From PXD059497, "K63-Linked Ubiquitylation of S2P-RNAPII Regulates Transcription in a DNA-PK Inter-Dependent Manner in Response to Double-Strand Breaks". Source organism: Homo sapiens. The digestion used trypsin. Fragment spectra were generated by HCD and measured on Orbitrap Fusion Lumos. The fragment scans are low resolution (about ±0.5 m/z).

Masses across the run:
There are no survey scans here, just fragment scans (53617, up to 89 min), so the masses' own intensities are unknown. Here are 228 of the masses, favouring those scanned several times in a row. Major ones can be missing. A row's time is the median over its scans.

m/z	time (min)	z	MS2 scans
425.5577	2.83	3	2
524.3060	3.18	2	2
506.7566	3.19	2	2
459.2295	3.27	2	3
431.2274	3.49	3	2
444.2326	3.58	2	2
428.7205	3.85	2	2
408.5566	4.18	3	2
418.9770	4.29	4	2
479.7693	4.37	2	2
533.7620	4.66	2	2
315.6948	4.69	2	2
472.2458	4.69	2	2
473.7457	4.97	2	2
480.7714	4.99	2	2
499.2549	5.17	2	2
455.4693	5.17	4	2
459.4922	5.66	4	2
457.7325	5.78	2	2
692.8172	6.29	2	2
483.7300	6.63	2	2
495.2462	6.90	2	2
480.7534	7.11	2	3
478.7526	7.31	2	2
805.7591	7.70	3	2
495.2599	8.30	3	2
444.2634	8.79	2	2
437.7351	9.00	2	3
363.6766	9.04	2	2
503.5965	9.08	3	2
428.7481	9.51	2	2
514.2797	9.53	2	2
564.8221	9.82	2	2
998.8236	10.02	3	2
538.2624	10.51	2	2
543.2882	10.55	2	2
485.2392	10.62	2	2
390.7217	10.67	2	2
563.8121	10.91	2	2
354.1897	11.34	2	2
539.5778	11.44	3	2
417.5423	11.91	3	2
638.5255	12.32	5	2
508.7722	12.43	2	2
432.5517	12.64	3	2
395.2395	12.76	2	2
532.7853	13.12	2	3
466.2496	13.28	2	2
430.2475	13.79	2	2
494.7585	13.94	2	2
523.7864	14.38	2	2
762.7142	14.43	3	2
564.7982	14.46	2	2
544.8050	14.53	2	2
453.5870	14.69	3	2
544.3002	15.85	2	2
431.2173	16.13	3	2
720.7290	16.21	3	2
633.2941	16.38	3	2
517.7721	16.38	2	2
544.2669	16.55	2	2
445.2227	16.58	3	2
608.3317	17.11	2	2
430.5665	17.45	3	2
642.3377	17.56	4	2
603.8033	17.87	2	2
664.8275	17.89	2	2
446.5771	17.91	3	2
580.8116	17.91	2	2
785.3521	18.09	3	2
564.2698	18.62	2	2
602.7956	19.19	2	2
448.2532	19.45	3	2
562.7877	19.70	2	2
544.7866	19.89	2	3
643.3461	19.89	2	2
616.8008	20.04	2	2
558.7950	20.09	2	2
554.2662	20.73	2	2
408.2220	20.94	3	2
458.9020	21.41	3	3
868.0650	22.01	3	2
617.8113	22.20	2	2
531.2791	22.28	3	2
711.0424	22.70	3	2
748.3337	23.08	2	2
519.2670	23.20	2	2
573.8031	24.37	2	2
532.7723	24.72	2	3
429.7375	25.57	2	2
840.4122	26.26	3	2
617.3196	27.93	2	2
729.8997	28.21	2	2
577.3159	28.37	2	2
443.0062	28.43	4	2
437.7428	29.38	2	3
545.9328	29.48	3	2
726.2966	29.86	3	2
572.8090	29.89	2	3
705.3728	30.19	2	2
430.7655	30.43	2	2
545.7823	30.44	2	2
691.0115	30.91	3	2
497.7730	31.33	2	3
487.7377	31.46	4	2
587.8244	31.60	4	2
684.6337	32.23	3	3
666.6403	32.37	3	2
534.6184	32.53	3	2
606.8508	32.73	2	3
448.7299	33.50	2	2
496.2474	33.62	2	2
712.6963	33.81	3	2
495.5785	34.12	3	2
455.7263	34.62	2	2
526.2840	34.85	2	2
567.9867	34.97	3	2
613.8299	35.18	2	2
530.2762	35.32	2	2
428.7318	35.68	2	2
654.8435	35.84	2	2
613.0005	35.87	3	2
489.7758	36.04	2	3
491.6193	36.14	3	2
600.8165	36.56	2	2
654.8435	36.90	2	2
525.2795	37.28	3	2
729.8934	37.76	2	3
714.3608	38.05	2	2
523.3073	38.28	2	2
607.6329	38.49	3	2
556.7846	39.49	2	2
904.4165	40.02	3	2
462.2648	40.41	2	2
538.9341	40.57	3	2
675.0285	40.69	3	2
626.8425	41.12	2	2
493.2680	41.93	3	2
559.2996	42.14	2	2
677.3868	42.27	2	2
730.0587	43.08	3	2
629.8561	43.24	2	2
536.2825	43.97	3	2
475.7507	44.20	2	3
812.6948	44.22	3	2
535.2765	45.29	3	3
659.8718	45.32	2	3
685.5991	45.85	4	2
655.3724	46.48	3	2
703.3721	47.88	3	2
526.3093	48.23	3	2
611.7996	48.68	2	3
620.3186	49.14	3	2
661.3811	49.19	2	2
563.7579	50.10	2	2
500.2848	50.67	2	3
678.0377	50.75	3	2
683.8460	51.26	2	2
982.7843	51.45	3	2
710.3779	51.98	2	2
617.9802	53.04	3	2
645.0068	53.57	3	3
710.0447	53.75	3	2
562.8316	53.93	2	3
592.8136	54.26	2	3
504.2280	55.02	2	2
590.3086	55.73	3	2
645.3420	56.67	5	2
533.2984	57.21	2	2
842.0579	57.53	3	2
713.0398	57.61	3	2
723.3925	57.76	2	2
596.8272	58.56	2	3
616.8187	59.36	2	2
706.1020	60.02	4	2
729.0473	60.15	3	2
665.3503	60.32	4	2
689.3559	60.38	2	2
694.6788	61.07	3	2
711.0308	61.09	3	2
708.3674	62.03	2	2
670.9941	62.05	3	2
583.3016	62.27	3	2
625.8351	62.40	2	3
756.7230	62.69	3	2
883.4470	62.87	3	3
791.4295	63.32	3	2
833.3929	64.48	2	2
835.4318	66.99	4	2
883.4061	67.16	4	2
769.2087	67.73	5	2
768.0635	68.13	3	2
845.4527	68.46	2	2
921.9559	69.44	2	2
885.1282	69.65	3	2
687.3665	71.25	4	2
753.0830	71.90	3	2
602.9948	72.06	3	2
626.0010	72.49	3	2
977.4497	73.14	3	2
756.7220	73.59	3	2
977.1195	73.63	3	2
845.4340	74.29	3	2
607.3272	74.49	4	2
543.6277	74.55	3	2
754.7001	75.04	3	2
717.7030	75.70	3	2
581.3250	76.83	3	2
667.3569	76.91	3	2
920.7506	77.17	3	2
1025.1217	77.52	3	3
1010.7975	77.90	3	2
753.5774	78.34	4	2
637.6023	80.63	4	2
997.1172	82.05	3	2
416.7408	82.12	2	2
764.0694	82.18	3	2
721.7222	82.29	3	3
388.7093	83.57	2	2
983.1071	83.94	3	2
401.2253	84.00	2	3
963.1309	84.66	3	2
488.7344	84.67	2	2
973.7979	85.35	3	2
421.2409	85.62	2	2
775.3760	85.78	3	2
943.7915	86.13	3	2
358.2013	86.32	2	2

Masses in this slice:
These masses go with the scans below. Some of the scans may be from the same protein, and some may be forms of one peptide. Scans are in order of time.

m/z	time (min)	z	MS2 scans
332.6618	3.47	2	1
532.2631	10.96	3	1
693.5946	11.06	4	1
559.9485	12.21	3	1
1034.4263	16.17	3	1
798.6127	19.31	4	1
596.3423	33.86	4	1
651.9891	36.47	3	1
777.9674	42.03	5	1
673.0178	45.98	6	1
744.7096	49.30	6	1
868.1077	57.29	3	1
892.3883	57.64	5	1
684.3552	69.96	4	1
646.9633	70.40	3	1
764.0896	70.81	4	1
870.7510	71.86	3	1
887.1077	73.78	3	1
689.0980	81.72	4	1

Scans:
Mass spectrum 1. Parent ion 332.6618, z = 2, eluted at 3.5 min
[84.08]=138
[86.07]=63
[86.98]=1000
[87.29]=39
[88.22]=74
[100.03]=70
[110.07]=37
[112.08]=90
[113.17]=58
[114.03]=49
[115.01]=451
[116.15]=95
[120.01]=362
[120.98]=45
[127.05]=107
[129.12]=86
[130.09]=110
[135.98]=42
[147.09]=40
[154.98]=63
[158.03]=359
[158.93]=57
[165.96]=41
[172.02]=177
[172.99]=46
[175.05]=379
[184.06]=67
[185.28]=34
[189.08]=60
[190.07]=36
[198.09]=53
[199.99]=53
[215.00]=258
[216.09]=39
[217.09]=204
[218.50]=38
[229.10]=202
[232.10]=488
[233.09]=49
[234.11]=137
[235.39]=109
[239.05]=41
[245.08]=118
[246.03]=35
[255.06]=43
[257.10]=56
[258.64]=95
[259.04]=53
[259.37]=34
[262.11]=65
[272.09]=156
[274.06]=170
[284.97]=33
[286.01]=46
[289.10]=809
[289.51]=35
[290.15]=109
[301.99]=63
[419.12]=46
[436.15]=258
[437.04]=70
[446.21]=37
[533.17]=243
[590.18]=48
Peak identities:
a2: 86.98
b2: 115.01
imm F: 120.01
y1-NH3: 158.03
y1: 175.05
y2-NH3: 215.00
b3: 229.10
y2: 232.10
y3-NH3: 272.09
y3: 289.10
y4-NH3: 419.12
y4: 436.15
y4 M+1: 437.04
y5-NH3: 533.17
y6-NH3: 590.18
Ranking:
1. GGNFGGR (99%)

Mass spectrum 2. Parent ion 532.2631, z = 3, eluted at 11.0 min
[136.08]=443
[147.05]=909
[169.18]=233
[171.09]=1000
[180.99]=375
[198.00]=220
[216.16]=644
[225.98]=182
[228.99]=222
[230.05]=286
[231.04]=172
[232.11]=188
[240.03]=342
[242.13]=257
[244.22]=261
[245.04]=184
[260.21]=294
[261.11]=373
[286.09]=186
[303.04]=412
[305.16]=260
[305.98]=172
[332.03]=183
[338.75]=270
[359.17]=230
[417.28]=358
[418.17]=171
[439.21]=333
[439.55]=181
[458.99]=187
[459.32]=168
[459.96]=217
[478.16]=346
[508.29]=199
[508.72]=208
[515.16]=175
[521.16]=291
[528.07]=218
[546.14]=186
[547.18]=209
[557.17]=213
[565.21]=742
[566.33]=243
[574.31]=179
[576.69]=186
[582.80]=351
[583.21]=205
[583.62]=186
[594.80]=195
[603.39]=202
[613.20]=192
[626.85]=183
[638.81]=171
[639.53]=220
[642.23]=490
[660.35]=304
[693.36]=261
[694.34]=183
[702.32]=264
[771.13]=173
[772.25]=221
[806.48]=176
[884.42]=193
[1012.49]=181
Peak identities:
y1: 147.05
b2-H2O: 198.00
b2: 216.16
y2-H2O: 242.13
y2: 260.21
b3-NH3: 286.09
b3: 303.04
y4: 478.16
b5-H2O: 528.07
b5: 546.14
y5-H2O: 547.18
y5: 565.21
y5 M+1: 566.33
y10++: 582.80
b6-H2O: 642.23
b6: 660.35
y6: 693.36
y7: 806.48
Ranking:
1. QSSQDNELKSSMLK (99%)

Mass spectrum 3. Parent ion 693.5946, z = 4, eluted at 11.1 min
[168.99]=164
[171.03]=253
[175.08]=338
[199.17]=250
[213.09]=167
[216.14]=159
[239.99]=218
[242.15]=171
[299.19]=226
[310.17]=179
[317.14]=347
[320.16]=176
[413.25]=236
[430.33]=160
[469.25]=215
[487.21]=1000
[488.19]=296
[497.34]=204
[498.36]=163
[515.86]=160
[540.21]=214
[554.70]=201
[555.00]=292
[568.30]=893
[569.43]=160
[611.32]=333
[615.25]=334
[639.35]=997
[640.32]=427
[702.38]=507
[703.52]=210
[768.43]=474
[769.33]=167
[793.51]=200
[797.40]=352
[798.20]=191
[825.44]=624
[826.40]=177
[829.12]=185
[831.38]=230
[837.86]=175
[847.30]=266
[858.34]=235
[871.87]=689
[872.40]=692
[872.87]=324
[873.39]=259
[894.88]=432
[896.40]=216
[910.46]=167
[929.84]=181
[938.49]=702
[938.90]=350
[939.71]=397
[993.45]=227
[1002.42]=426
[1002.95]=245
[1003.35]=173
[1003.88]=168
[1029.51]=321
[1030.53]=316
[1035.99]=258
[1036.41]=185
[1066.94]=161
Peak identities:
y1: 175.08
a2: 242.15
a3 or y3-H2O: 299.19
b3-NH3: 310.17
y3: 317.14
b7++: 320.16
y4-NH3 or b9++: 413.25
y4: 430.33
y5-H2O or a5: 469.25
y5: 487.21
y5 M+1: 488.19
b5: 497.34
b6: 568.30
b6 M+1: 569.43
y6: 615.25
b7: 639.35
b7 M+1: 640.32
y7: 702.38
y7 M+1: 703.52
b8: 768.43
b8 M+1: 769.33
b9: 825.44
b9 M+1: 826.40
y8: 831.38
y15++: 837.86
b17++: 872.40
y16++: 894.88
b10: 896.40
y17++: 938.49
y19-H2O++: 993.45
y19++: 1002.42
y10: 1029.51
y20++: 1066.94
Ranking:
1. LRGAVAAEGASDTEREEPTESQGLAAR (99%)

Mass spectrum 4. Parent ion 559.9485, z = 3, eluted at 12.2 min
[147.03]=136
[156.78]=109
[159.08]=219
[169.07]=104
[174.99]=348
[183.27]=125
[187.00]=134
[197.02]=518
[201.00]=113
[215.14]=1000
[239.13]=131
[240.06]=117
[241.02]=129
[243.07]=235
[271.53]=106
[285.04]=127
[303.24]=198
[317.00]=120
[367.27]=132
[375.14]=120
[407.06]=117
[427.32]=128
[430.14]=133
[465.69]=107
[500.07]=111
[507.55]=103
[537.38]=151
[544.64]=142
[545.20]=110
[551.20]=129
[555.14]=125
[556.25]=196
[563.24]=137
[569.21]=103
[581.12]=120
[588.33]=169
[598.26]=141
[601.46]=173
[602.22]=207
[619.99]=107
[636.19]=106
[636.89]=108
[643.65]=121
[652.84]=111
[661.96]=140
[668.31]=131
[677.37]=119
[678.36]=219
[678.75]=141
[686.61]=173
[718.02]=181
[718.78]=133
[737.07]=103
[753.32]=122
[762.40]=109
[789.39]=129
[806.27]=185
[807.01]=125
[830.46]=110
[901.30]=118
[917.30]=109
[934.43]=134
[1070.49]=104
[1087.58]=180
Peak identities:
y1: 174.99
a2: 215.14
b2: 243.07
y2: 303.24
y4-H2O: 545.20
y4: 563.24
b5-NH3: 598.26
y10++: 652.84
y5: 677.37
y6: 806.27
y7: 934.43
Ranking:
1. ELMKLEQENMEKR (99%)

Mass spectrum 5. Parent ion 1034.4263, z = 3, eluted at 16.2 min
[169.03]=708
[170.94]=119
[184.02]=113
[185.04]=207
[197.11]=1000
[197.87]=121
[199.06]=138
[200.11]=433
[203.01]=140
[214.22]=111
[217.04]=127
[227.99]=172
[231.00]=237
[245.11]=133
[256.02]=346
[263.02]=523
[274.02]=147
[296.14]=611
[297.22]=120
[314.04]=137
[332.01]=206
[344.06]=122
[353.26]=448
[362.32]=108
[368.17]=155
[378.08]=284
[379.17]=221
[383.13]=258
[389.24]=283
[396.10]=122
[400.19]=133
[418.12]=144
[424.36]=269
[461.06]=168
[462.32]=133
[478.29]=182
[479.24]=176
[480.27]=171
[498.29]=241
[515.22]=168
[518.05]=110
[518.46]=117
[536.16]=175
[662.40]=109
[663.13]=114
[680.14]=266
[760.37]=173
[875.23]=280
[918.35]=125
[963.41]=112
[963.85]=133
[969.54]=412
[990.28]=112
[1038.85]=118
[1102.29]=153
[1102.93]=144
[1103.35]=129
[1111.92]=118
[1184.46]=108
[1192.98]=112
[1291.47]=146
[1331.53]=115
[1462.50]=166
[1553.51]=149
Peak identities:
b4++: 199.06
b2: 200.11
y2-H2O: 245.11
y2: 263.02
y3: 378.08
b5-NH3: 478.29
y5: 536.16
y7: 680.14
b18++: 1038.85
b19++: 1102.93
y12-H2O: 1291.47
y14: 1553.51
Ranking:
1. AKPVVSDFDSDEEQDEREQSEGSGTDDE isolated at M+1 (90%)

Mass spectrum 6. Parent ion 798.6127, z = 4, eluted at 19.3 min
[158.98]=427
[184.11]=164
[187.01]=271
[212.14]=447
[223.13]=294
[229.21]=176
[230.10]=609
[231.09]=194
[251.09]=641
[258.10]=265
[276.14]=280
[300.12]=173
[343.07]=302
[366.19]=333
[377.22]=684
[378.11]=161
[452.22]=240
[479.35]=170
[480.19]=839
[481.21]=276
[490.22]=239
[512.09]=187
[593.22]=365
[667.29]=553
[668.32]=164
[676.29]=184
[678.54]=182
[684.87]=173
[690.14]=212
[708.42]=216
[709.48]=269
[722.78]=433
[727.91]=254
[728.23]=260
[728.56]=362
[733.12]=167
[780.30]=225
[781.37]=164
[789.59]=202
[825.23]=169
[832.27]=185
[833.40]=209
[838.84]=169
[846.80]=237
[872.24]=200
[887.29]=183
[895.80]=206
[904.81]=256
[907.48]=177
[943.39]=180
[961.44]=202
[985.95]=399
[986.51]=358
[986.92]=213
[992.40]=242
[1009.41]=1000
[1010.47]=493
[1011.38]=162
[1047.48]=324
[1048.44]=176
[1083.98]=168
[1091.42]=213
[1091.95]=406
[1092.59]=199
Peak identities:
imm W: 158.98
b2: 230.10
y2-H2O: 258.10
y2: 276.14
b3: 343.07
y3: 377.22
y3 M+1: 378.11
a4: 452.22
b4: 480.19
b4 M+1: 481.21
y4: 490.22
b5: 593.22
y5: 676.29
y16++: 985.95
b9-NH3: 992.40
b9: 1009.41
b9 M+1: 1010.47
y8: 1047.48
y8 M+1: 1048.44
y18++: 1091.95
Ranking:
1. NDIHLDADDPNSADKHRNDC[Carbamidomethyl]PNWITEK isolated at M+1 (90%)

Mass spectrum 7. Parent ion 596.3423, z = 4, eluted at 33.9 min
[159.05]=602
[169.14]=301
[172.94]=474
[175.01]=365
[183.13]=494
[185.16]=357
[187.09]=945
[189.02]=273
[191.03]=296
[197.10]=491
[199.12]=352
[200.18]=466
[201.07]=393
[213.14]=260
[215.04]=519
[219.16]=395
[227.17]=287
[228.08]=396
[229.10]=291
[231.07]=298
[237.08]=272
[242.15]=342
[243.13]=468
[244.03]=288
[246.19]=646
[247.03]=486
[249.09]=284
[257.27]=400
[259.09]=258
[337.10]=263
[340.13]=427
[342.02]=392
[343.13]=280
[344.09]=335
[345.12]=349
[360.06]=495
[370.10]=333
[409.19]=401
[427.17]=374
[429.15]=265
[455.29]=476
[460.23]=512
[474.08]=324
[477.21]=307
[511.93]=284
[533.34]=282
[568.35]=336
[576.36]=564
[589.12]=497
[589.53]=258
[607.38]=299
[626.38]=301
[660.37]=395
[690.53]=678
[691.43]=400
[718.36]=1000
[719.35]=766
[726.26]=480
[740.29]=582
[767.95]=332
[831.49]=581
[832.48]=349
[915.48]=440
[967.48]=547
Peak identities:
y2: 246.19
y4: 460.23
b9++: 533.34
b10++: 568.35
b5: 626.38
b12++: 690.53
y6: 718.36
y7: 831.49
y7 M+1: 832.48
Ranking:
1. KKLQKPVEIAEDATLEETLVK (99%)

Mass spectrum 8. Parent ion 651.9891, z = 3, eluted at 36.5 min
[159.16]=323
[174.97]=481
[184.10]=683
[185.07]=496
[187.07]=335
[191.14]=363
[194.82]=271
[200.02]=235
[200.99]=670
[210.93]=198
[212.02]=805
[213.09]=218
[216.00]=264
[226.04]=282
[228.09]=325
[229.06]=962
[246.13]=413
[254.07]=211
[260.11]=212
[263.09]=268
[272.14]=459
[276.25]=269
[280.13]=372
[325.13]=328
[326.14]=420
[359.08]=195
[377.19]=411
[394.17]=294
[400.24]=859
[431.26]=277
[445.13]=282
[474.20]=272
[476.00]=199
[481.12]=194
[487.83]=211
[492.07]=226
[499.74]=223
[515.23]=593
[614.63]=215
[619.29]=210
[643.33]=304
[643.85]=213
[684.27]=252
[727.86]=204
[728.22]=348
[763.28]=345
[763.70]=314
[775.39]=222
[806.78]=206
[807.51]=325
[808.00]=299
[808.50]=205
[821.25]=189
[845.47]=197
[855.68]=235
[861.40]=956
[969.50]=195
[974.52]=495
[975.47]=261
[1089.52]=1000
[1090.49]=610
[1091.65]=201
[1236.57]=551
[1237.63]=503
Peak identities:
y1: 174.97
a2: 200.99
b2-NH3: 212.02
b2: 229.06
y2-H2O: 254.07
y2: 272.14
y3: 400.24
y7++: 431.26
y8++: 487.83
y4: 515.23
y10++: 619.29
y5: 643.33
y11++: 684.27
y12++: 728.22
y13++: 763.28
y14++: 806.78
y7: 861.40
y8: 974.52
y8 M+1: 975.47
y9: 1089.52
y9 M+1: 1090.49
y10: 1236.57
y10 M+1: 1237.63
Ranking:
1. NNLSASMFDLSMKDKPR (99%)

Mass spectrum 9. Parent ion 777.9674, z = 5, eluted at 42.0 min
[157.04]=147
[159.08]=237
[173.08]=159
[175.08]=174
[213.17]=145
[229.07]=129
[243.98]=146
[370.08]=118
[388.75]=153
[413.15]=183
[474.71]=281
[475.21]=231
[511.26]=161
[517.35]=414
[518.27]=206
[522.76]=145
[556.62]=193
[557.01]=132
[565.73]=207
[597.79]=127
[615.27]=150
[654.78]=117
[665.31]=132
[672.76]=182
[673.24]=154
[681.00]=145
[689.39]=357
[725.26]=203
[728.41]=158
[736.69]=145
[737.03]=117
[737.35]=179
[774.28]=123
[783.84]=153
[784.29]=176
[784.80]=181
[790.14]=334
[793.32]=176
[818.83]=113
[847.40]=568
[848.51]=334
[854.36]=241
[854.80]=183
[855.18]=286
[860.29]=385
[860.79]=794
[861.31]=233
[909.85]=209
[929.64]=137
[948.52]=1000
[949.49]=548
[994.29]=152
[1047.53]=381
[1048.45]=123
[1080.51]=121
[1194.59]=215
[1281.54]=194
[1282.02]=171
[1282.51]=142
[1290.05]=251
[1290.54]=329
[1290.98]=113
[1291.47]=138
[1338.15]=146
Peak identities:
y1-H2O: 157.04
imm W: 159.08
y1: 175.08
b2: 243.98
y7++: 388.75
y9++: 474.71
y4: 517.35
b10++: 565.73
y11++: 597.79
b11++ or y5-NH3: 615.27
b12++: 672.76
y6: 689.39
b13++: 737.03
b20+++: 790.14
b14++: 793.32
y8: 847.40
y8 M+1: 848.51
b7-NH3: 854.36
b22+++ or y16++: 860.79
y9: 948.52
y9 M+1: 949.49
y10: 1047.53
y10 M+1: 1048.45
y11: 1194.59
b22++: 1290.54
Ranking:
1. ENNYRGHGDSVDQLC[Carbamidomethyl]WHPSNPDLFVTASGDKTIR (99%)

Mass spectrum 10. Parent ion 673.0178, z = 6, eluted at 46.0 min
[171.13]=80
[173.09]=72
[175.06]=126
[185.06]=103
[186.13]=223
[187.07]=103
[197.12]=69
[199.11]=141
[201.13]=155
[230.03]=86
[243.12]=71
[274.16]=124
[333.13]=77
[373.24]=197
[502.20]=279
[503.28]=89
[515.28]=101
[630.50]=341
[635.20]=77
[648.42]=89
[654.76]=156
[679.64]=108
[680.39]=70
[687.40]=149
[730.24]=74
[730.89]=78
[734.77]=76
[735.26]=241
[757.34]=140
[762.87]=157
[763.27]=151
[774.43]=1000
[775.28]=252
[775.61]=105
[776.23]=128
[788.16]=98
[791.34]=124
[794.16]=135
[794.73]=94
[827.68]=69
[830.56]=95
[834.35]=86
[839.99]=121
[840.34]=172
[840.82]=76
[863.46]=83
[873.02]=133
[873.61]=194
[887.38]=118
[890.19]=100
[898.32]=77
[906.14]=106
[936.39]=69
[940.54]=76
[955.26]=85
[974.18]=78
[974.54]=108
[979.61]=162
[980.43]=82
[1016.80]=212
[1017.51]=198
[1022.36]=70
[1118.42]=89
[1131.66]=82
Peak identities:
y1: 175.06
b2: 186.13
y2: 274.16
y3: 373.24
y4: 502.20
y4 M+1: 503.28
y5: 630.50
y6: 687.40
y7-NH3: 757.34
y7: 774.43
y7 M+1: 775.28
y15++: 827.68
y8: 887.38
b25+++: 906.14
b18++: 979.61
b28+++: 1016.80
Ranking:
1. GKDTNGSQFFITTKPTPHLDGHHVVFGQVISGQEVVR (99%)

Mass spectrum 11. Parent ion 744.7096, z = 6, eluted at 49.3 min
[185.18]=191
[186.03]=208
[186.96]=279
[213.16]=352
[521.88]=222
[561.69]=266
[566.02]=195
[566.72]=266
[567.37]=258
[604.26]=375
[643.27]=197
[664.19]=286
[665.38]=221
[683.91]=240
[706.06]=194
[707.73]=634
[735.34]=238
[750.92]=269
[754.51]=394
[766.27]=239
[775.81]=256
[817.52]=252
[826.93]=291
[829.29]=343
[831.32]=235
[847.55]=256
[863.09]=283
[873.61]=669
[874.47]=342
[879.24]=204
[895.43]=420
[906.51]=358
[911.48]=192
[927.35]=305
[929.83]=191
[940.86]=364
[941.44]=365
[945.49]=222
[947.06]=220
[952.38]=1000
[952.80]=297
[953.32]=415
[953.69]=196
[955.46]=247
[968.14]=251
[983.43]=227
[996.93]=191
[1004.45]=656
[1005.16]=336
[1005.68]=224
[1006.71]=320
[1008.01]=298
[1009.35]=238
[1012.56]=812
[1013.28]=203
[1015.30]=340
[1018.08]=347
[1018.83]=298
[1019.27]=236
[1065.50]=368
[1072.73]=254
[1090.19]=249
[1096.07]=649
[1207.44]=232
Peak identities:
b10++: 566.72
b6: 643.27
b12++: 683.91
y6: 766.27
b24+++: 879.24
y7: 895.43
y8: 952.38
b9: 1004.45
b28+++: 1018.08
y9: 1065.50
b30+++: 1096.07
Ranking:
1. TLANDKHSHKPHPVETSQPSDKTVLDTSYALIGETVNNYR (90%)

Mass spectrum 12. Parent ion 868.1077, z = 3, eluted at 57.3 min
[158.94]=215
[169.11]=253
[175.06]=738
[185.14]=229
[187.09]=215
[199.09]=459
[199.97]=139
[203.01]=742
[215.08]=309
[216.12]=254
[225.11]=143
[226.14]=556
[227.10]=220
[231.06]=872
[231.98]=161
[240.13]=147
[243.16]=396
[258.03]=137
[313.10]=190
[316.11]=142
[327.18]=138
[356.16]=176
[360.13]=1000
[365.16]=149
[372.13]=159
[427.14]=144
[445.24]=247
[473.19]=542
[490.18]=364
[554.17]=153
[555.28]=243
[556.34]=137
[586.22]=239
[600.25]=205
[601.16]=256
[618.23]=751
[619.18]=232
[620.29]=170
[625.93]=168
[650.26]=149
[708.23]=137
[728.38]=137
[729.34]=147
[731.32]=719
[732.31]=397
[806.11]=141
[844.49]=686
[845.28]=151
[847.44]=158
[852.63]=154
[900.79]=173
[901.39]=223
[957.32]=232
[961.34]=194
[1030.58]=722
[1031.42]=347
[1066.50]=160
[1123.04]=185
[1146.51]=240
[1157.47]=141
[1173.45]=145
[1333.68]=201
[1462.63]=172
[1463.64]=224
Peak identities:
y1: 175.06
a2: 203.01
b2: 231.06
b3: 360.13
y3-NH3: 372.13
b4: 473.19
y4: 490.18
b5: 586.22
y5-H2O: 600.25
y16+++ or y5-NH3: 601.16
y5: 618.23
y5 M+1: 619.18
y6: 731.32
y6 M+1: 732.31
y7: 844.49
y15++: 852.63
y16++: 901.39
y9: 1030.58
y9 M+1: 1031.42
b21++: 1157.47
y12: 1333.68
y13: 1462.63
Ranking:
1. TEELIESPKLESSEGEIIQTVDR (99%)

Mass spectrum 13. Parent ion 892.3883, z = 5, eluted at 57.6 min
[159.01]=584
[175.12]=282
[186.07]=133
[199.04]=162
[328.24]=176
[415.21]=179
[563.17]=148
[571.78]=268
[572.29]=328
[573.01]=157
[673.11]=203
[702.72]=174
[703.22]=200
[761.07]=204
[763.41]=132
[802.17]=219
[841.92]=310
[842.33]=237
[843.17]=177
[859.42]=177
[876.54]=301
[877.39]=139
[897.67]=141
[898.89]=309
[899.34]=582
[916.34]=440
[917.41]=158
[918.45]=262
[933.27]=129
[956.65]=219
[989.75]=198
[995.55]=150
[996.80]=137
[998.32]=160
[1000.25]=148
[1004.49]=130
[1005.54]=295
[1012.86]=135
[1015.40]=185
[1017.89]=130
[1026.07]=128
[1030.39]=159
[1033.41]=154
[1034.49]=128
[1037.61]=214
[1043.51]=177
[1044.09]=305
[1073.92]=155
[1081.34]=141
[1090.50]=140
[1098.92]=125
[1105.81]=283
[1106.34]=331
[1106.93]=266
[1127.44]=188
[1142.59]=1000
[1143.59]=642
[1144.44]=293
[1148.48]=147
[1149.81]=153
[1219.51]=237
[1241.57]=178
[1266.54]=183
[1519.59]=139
Peak identities:
imm W: 159.01
y1: 175.12
b2: 199.04
b4: 415.21
y4: 563.17
y9++: 572.29
y6: 763.41
b7: 802.17
y13++: 841.92
y7-NH3: 859.42
y7: 876.54
y7 M+1: 877.39
y14++: 898.89
b8: 916.34
b8 M+1: 917.41
b9-NH3: 998.32
y8: 1005.54
b9: 1015.40
y26+++: 1043.51
y18++: 1098.92
y27+++: 1105.81
b10-NH3: 1127.44
y9: 1142.59
y9 M+1: 1143.59
y10: 1241.57
Ranking:
1. TPESEEENVEWETNRDDSDNGDINYDYVHELSLEMKR (98%)

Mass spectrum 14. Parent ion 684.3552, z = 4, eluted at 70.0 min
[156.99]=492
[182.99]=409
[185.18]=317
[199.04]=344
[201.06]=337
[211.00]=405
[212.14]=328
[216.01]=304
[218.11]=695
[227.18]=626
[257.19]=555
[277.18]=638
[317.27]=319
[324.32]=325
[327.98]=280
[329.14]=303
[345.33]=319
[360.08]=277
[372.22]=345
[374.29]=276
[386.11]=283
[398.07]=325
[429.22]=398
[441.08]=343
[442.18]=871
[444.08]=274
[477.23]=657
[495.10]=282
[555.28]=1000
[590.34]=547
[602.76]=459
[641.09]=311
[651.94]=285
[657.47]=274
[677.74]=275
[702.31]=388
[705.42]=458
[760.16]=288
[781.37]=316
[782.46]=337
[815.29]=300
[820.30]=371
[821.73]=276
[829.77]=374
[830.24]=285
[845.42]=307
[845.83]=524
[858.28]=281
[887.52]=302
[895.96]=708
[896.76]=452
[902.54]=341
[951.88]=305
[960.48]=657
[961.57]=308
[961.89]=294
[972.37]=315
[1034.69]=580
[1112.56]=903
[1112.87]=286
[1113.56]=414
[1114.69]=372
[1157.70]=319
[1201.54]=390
Peak identities:
y2: 218.11
y3: 317.27
y4: 477.23
b5: 555.28
y5: 590.34
b17+++: 677.74
y6: 705.42
y13++ or b13++: 781.37
y7: 820.30
y14++: 845.83
y15++: 895.96
y16++: 960.48
Ranking:
1. LPETNLFETEETRKILDDIC[Carbamidomethyl]VAK (99%)

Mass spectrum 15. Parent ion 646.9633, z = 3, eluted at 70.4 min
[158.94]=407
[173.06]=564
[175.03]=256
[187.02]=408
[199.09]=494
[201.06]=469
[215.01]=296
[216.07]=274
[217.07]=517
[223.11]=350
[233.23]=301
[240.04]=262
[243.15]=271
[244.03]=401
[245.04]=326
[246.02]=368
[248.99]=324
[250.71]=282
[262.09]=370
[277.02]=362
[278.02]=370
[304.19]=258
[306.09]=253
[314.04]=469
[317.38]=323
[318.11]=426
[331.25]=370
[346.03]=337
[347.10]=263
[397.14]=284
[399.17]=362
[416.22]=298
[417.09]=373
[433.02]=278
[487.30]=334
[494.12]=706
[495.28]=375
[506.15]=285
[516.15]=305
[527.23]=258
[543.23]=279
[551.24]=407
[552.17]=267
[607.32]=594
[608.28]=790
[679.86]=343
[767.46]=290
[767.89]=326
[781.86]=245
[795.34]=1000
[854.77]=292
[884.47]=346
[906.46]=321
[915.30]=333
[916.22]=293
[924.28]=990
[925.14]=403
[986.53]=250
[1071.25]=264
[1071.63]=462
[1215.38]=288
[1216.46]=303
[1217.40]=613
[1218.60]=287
Peak identities:
b3: 244.03
y2: 246.02
b6++: 304.19
y3: 317.38
b4: 331.25
a5: 416.22
y9-H2O++: 527.23
y5: 551.24
b6: 607.32
y7: 795.34
y8: 924.28
y8 M+1: 925.14
y9: 1071.63
Ranking:
1. GGESIYGGFFEDESFAVK (99%)

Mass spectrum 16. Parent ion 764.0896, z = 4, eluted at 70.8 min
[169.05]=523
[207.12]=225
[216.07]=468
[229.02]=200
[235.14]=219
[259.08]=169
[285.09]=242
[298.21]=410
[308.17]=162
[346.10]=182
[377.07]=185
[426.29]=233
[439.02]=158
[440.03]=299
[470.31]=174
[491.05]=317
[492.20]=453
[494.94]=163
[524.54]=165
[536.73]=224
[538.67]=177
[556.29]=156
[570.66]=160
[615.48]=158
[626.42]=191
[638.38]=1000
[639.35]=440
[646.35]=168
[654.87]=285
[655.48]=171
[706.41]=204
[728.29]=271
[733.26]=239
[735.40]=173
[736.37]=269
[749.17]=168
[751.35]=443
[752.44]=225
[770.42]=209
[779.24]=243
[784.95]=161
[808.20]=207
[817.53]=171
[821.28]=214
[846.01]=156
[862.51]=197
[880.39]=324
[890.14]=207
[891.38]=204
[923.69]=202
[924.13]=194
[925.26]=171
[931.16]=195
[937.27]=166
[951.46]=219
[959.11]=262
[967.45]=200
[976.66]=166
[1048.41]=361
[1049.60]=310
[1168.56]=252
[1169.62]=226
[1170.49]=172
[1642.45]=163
Peak identities:
y2-NH3: 259.08
b3: 439.02
y4: 491.05
y5: 638.38
y5 M+1: 639.35
y6-H2O: 733.26
b6-H2O: 736.37
y6: 751.35
y6 M+1: 752.44
b12++: 821.28
y7: 880.39
b14++: 923.69
y8: 951.46
y9: 1048.41
Ranking:
1. WDHESVC[Carbamidomethyl]KYYLC[Carbamidomethyl]GFC[Carbamidomethyl]PAELFTNTR (99%)

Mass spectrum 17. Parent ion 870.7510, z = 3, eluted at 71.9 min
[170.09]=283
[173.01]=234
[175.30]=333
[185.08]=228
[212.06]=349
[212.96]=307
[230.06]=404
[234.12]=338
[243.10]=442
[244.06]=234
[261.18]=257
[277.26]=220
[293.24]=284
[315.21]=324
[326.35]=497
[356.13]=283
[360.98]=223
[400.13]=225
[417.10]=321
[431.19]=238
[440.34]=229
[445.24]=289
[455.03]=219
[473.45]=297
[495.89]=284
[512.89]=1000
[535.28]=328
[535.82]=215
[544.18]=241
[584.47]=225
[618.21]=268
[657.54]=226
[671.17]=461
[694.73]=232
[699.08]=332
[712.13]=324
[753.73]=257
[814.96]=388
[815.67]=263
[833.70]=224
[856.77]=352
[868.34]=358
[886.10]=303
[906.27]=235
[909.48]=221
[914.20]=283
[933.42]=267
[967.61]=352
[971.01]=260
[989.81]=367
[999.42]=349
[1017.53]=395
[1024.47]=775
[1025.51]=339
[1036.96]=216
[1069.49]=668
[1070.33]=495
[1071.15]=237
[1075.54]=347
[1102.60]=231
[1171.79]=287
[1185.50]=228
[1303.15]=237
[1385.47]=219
Peak identities:
b7++: 400.13
b4: 455.03
y8++: 512.89
y5: 699.08
b6: 712.13
b8-H2O: 868.34
b8: 886.10
y15++: 906.27
y7-H2O: 909.48
b9-H2O: 999.42
b9: 1017.53
y8: 1024.47
y8 M+1: 1025.51
b19++: 1102.60
Ranking:
1. STHEEQSSMIQTQVPDIYEFLK (99%)

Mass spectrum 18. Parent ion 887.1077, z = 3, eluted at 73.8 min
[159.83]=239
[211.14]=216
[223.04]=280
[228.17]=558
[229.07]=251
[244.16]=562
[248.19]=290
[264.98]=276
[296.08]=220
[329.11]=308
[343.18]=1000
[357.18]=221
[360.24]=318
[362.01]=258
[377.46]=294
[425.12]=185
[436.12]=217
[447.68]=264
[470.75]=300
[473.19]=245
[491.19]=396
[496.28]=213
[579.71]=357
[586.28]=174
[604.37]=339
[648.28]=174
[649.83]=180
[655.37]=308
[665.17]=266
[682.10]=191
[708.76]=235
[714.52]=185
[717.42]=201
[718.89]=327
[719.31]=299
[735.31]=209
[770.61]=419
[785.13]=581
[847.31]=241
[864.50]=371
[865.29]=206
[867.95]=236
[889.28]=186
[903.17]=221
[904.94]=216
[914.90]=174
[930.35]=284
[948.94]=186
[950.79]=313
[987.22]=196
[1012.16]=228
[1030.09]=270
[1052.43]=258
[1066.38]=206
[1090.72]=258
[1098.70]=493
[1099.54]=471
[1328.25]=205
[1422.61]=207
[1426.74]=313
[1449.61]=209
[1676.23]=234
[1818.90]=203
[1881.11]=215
Peak identities:
b2-NH3: 211.14
b2: 228.17
b3: 343.18
y3: 360.24
y4-H2O: 473.19
y4: 491.19
b5-NH3 or y5-H2O: 586.28
y5: 604.37
y6: 717.42
a6 or y19+++: 735.31
y13++: 770.61
y7: 864.50
y17++: 948.94
y9: 1098.70
y12: 1426.74
Ranking:
1. VQDLFC[Carbamidomethyl]SVGLNVNN[Deamidated]PHFLIMQGR (45%)
2. VQDLFC[Carbamidomethyl]SVGLNVN[Deamidated]NPHFLIMQGR (35%)
3. VQDLFC[Carbamidomethyl]SVGLN[Deamidated]VNNPHFLIMQGR (10%)
Too few site-determining ions to place the modification firmly.

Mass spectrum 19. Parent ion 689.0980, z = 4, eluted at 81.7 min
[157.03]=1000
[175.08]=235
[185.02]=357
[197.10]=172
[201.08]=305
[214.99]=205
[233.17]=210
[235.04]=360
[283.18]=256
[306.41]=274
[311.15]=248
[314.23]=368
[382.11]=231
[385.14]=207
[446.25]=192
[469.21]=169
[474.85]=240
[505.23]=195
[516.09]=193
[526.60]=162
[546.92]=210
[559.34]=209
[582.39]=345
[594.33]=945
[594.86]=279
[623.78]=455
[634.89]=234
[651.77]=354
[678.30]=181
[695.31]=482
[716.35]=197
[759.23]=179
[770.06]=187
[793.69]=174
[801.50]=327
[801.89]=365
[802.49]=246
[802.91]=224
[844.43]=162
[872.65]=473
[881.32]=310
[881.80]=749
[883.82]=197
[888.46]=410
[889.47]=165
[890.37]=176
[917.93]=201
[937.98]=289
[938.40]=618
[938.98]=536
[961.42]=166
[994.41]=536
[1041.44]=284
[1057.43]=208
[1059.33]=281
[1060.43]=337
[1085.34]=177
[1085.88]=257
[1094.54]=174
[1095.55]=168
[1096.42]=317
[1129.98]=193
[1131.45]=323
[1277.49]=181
Peak identities:
a2 or y1-H2O: 157.03
y1: 175.08
b2: 185.02
b3-H2O: 314.23
y7++: 469.21
y9++: 594.33
y11++: 716.35
y13++: 801.89
y14++: 881.80
y15++: 938.40
y16++: 994.41
y8-NH3: 1057.43
y17++: 1059.33
y18++: 1094.54
y19++: 1129.98
Ranking:
1. ALFYAAEILC[Carbamidomethyl]GLEDLHRENTVYR (99%)

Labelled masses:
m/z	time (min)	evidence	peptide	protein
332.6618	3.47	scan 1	GGNFGGR	HNRNPA1 (or a close relative)
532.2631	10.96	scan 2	QSSQDNELKSSMLK	PPIG
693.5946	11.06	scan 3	LRGAVAAEGASDTEREEPTESQGLAAR	PHRF1
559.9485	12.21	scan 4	ELMKLEQENMEKR	ZC3H13
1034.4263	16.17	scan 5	AKPVVSDFDSDEEQDEREQSEGSGTDDE isolated at M+1	SMARCA2
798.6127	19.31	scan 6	NDIHLDADDPNSADKHRNDC[Carbamidomethyl]PNWITEK isolated at M+1	SCAF11
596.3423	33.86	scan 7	KKLQKPVEIAEDATLEETLVK	PINX1
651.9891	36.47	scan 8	NNLSASMFDLSMKDKPR	RAB11FIP5
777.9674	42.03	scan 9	ENNYRGHGDSVDQLC[Carbamidomethyl]WHPSNPDLFVTASGDKTIR	THOC3
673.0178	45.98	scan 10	GKDTNGSQFFITTKPTPHLDGHHVVFGQVISGQEVVR	PPIG
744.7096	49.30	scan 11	TLANDKHSHKPHPVETSQPSDKTVLDTSYALIGETVNNYR	CENPC
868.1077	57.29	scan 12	TEELIESPKLESSEGEIIQTVDR	SCAF11
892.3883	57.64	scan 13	TPESEEENVEWETNRDDSDNGDINYDYVHELSLEMKR	ZC3H13
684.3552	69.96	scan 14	LPETNLFETEETRKILDDIC[Carbamidomethyl]VAK	KARS1
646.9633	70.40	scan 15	GGESIYGGFFEDESFAVK	PPIG
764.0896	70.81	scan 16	WDHESVC[Carbamidomethyl]KYYLC[Carbamidomethyl]GFC[Carbamidomethyl]PAELFTNTR	LUC7L3
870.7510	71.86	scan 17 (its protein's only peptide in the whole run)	STHEEQSSMIQTQVPDIYEFLK	CASP8AP2 (rests on one peptide)
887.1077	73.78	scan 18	VQDLFC[Carbamidomethyl]SVGLNVNN[Deamidated]PHFLIMQGR (site uncertain)	SMC2
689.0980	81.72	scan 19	ALFYAAEILC[Carbamidomethyl]GLEDLHRENTVYR	GRK5

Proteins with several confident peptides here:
- Scans 2, 10 and 15: 3 peptides of Peptidyl-prolyl cis-trans isomerase G (PPIG, Q13427). These scans cover residues 86-103, 116-152 and 694-707 of its 754 residues.
- Scans 4 and 13: 2 peptides of Zinc finger CCCH domain-containing protein 13 (ZC3H13, Q5T200). These scans cover residues 134-170 and 176-188 of its 1668 residues.
- Scans 6 and 12: 2 peptides of Protein SCAF11 (SCAF11, Q99590). These scans cover residues 602-624 and 1001-1027 of its 1463 residues.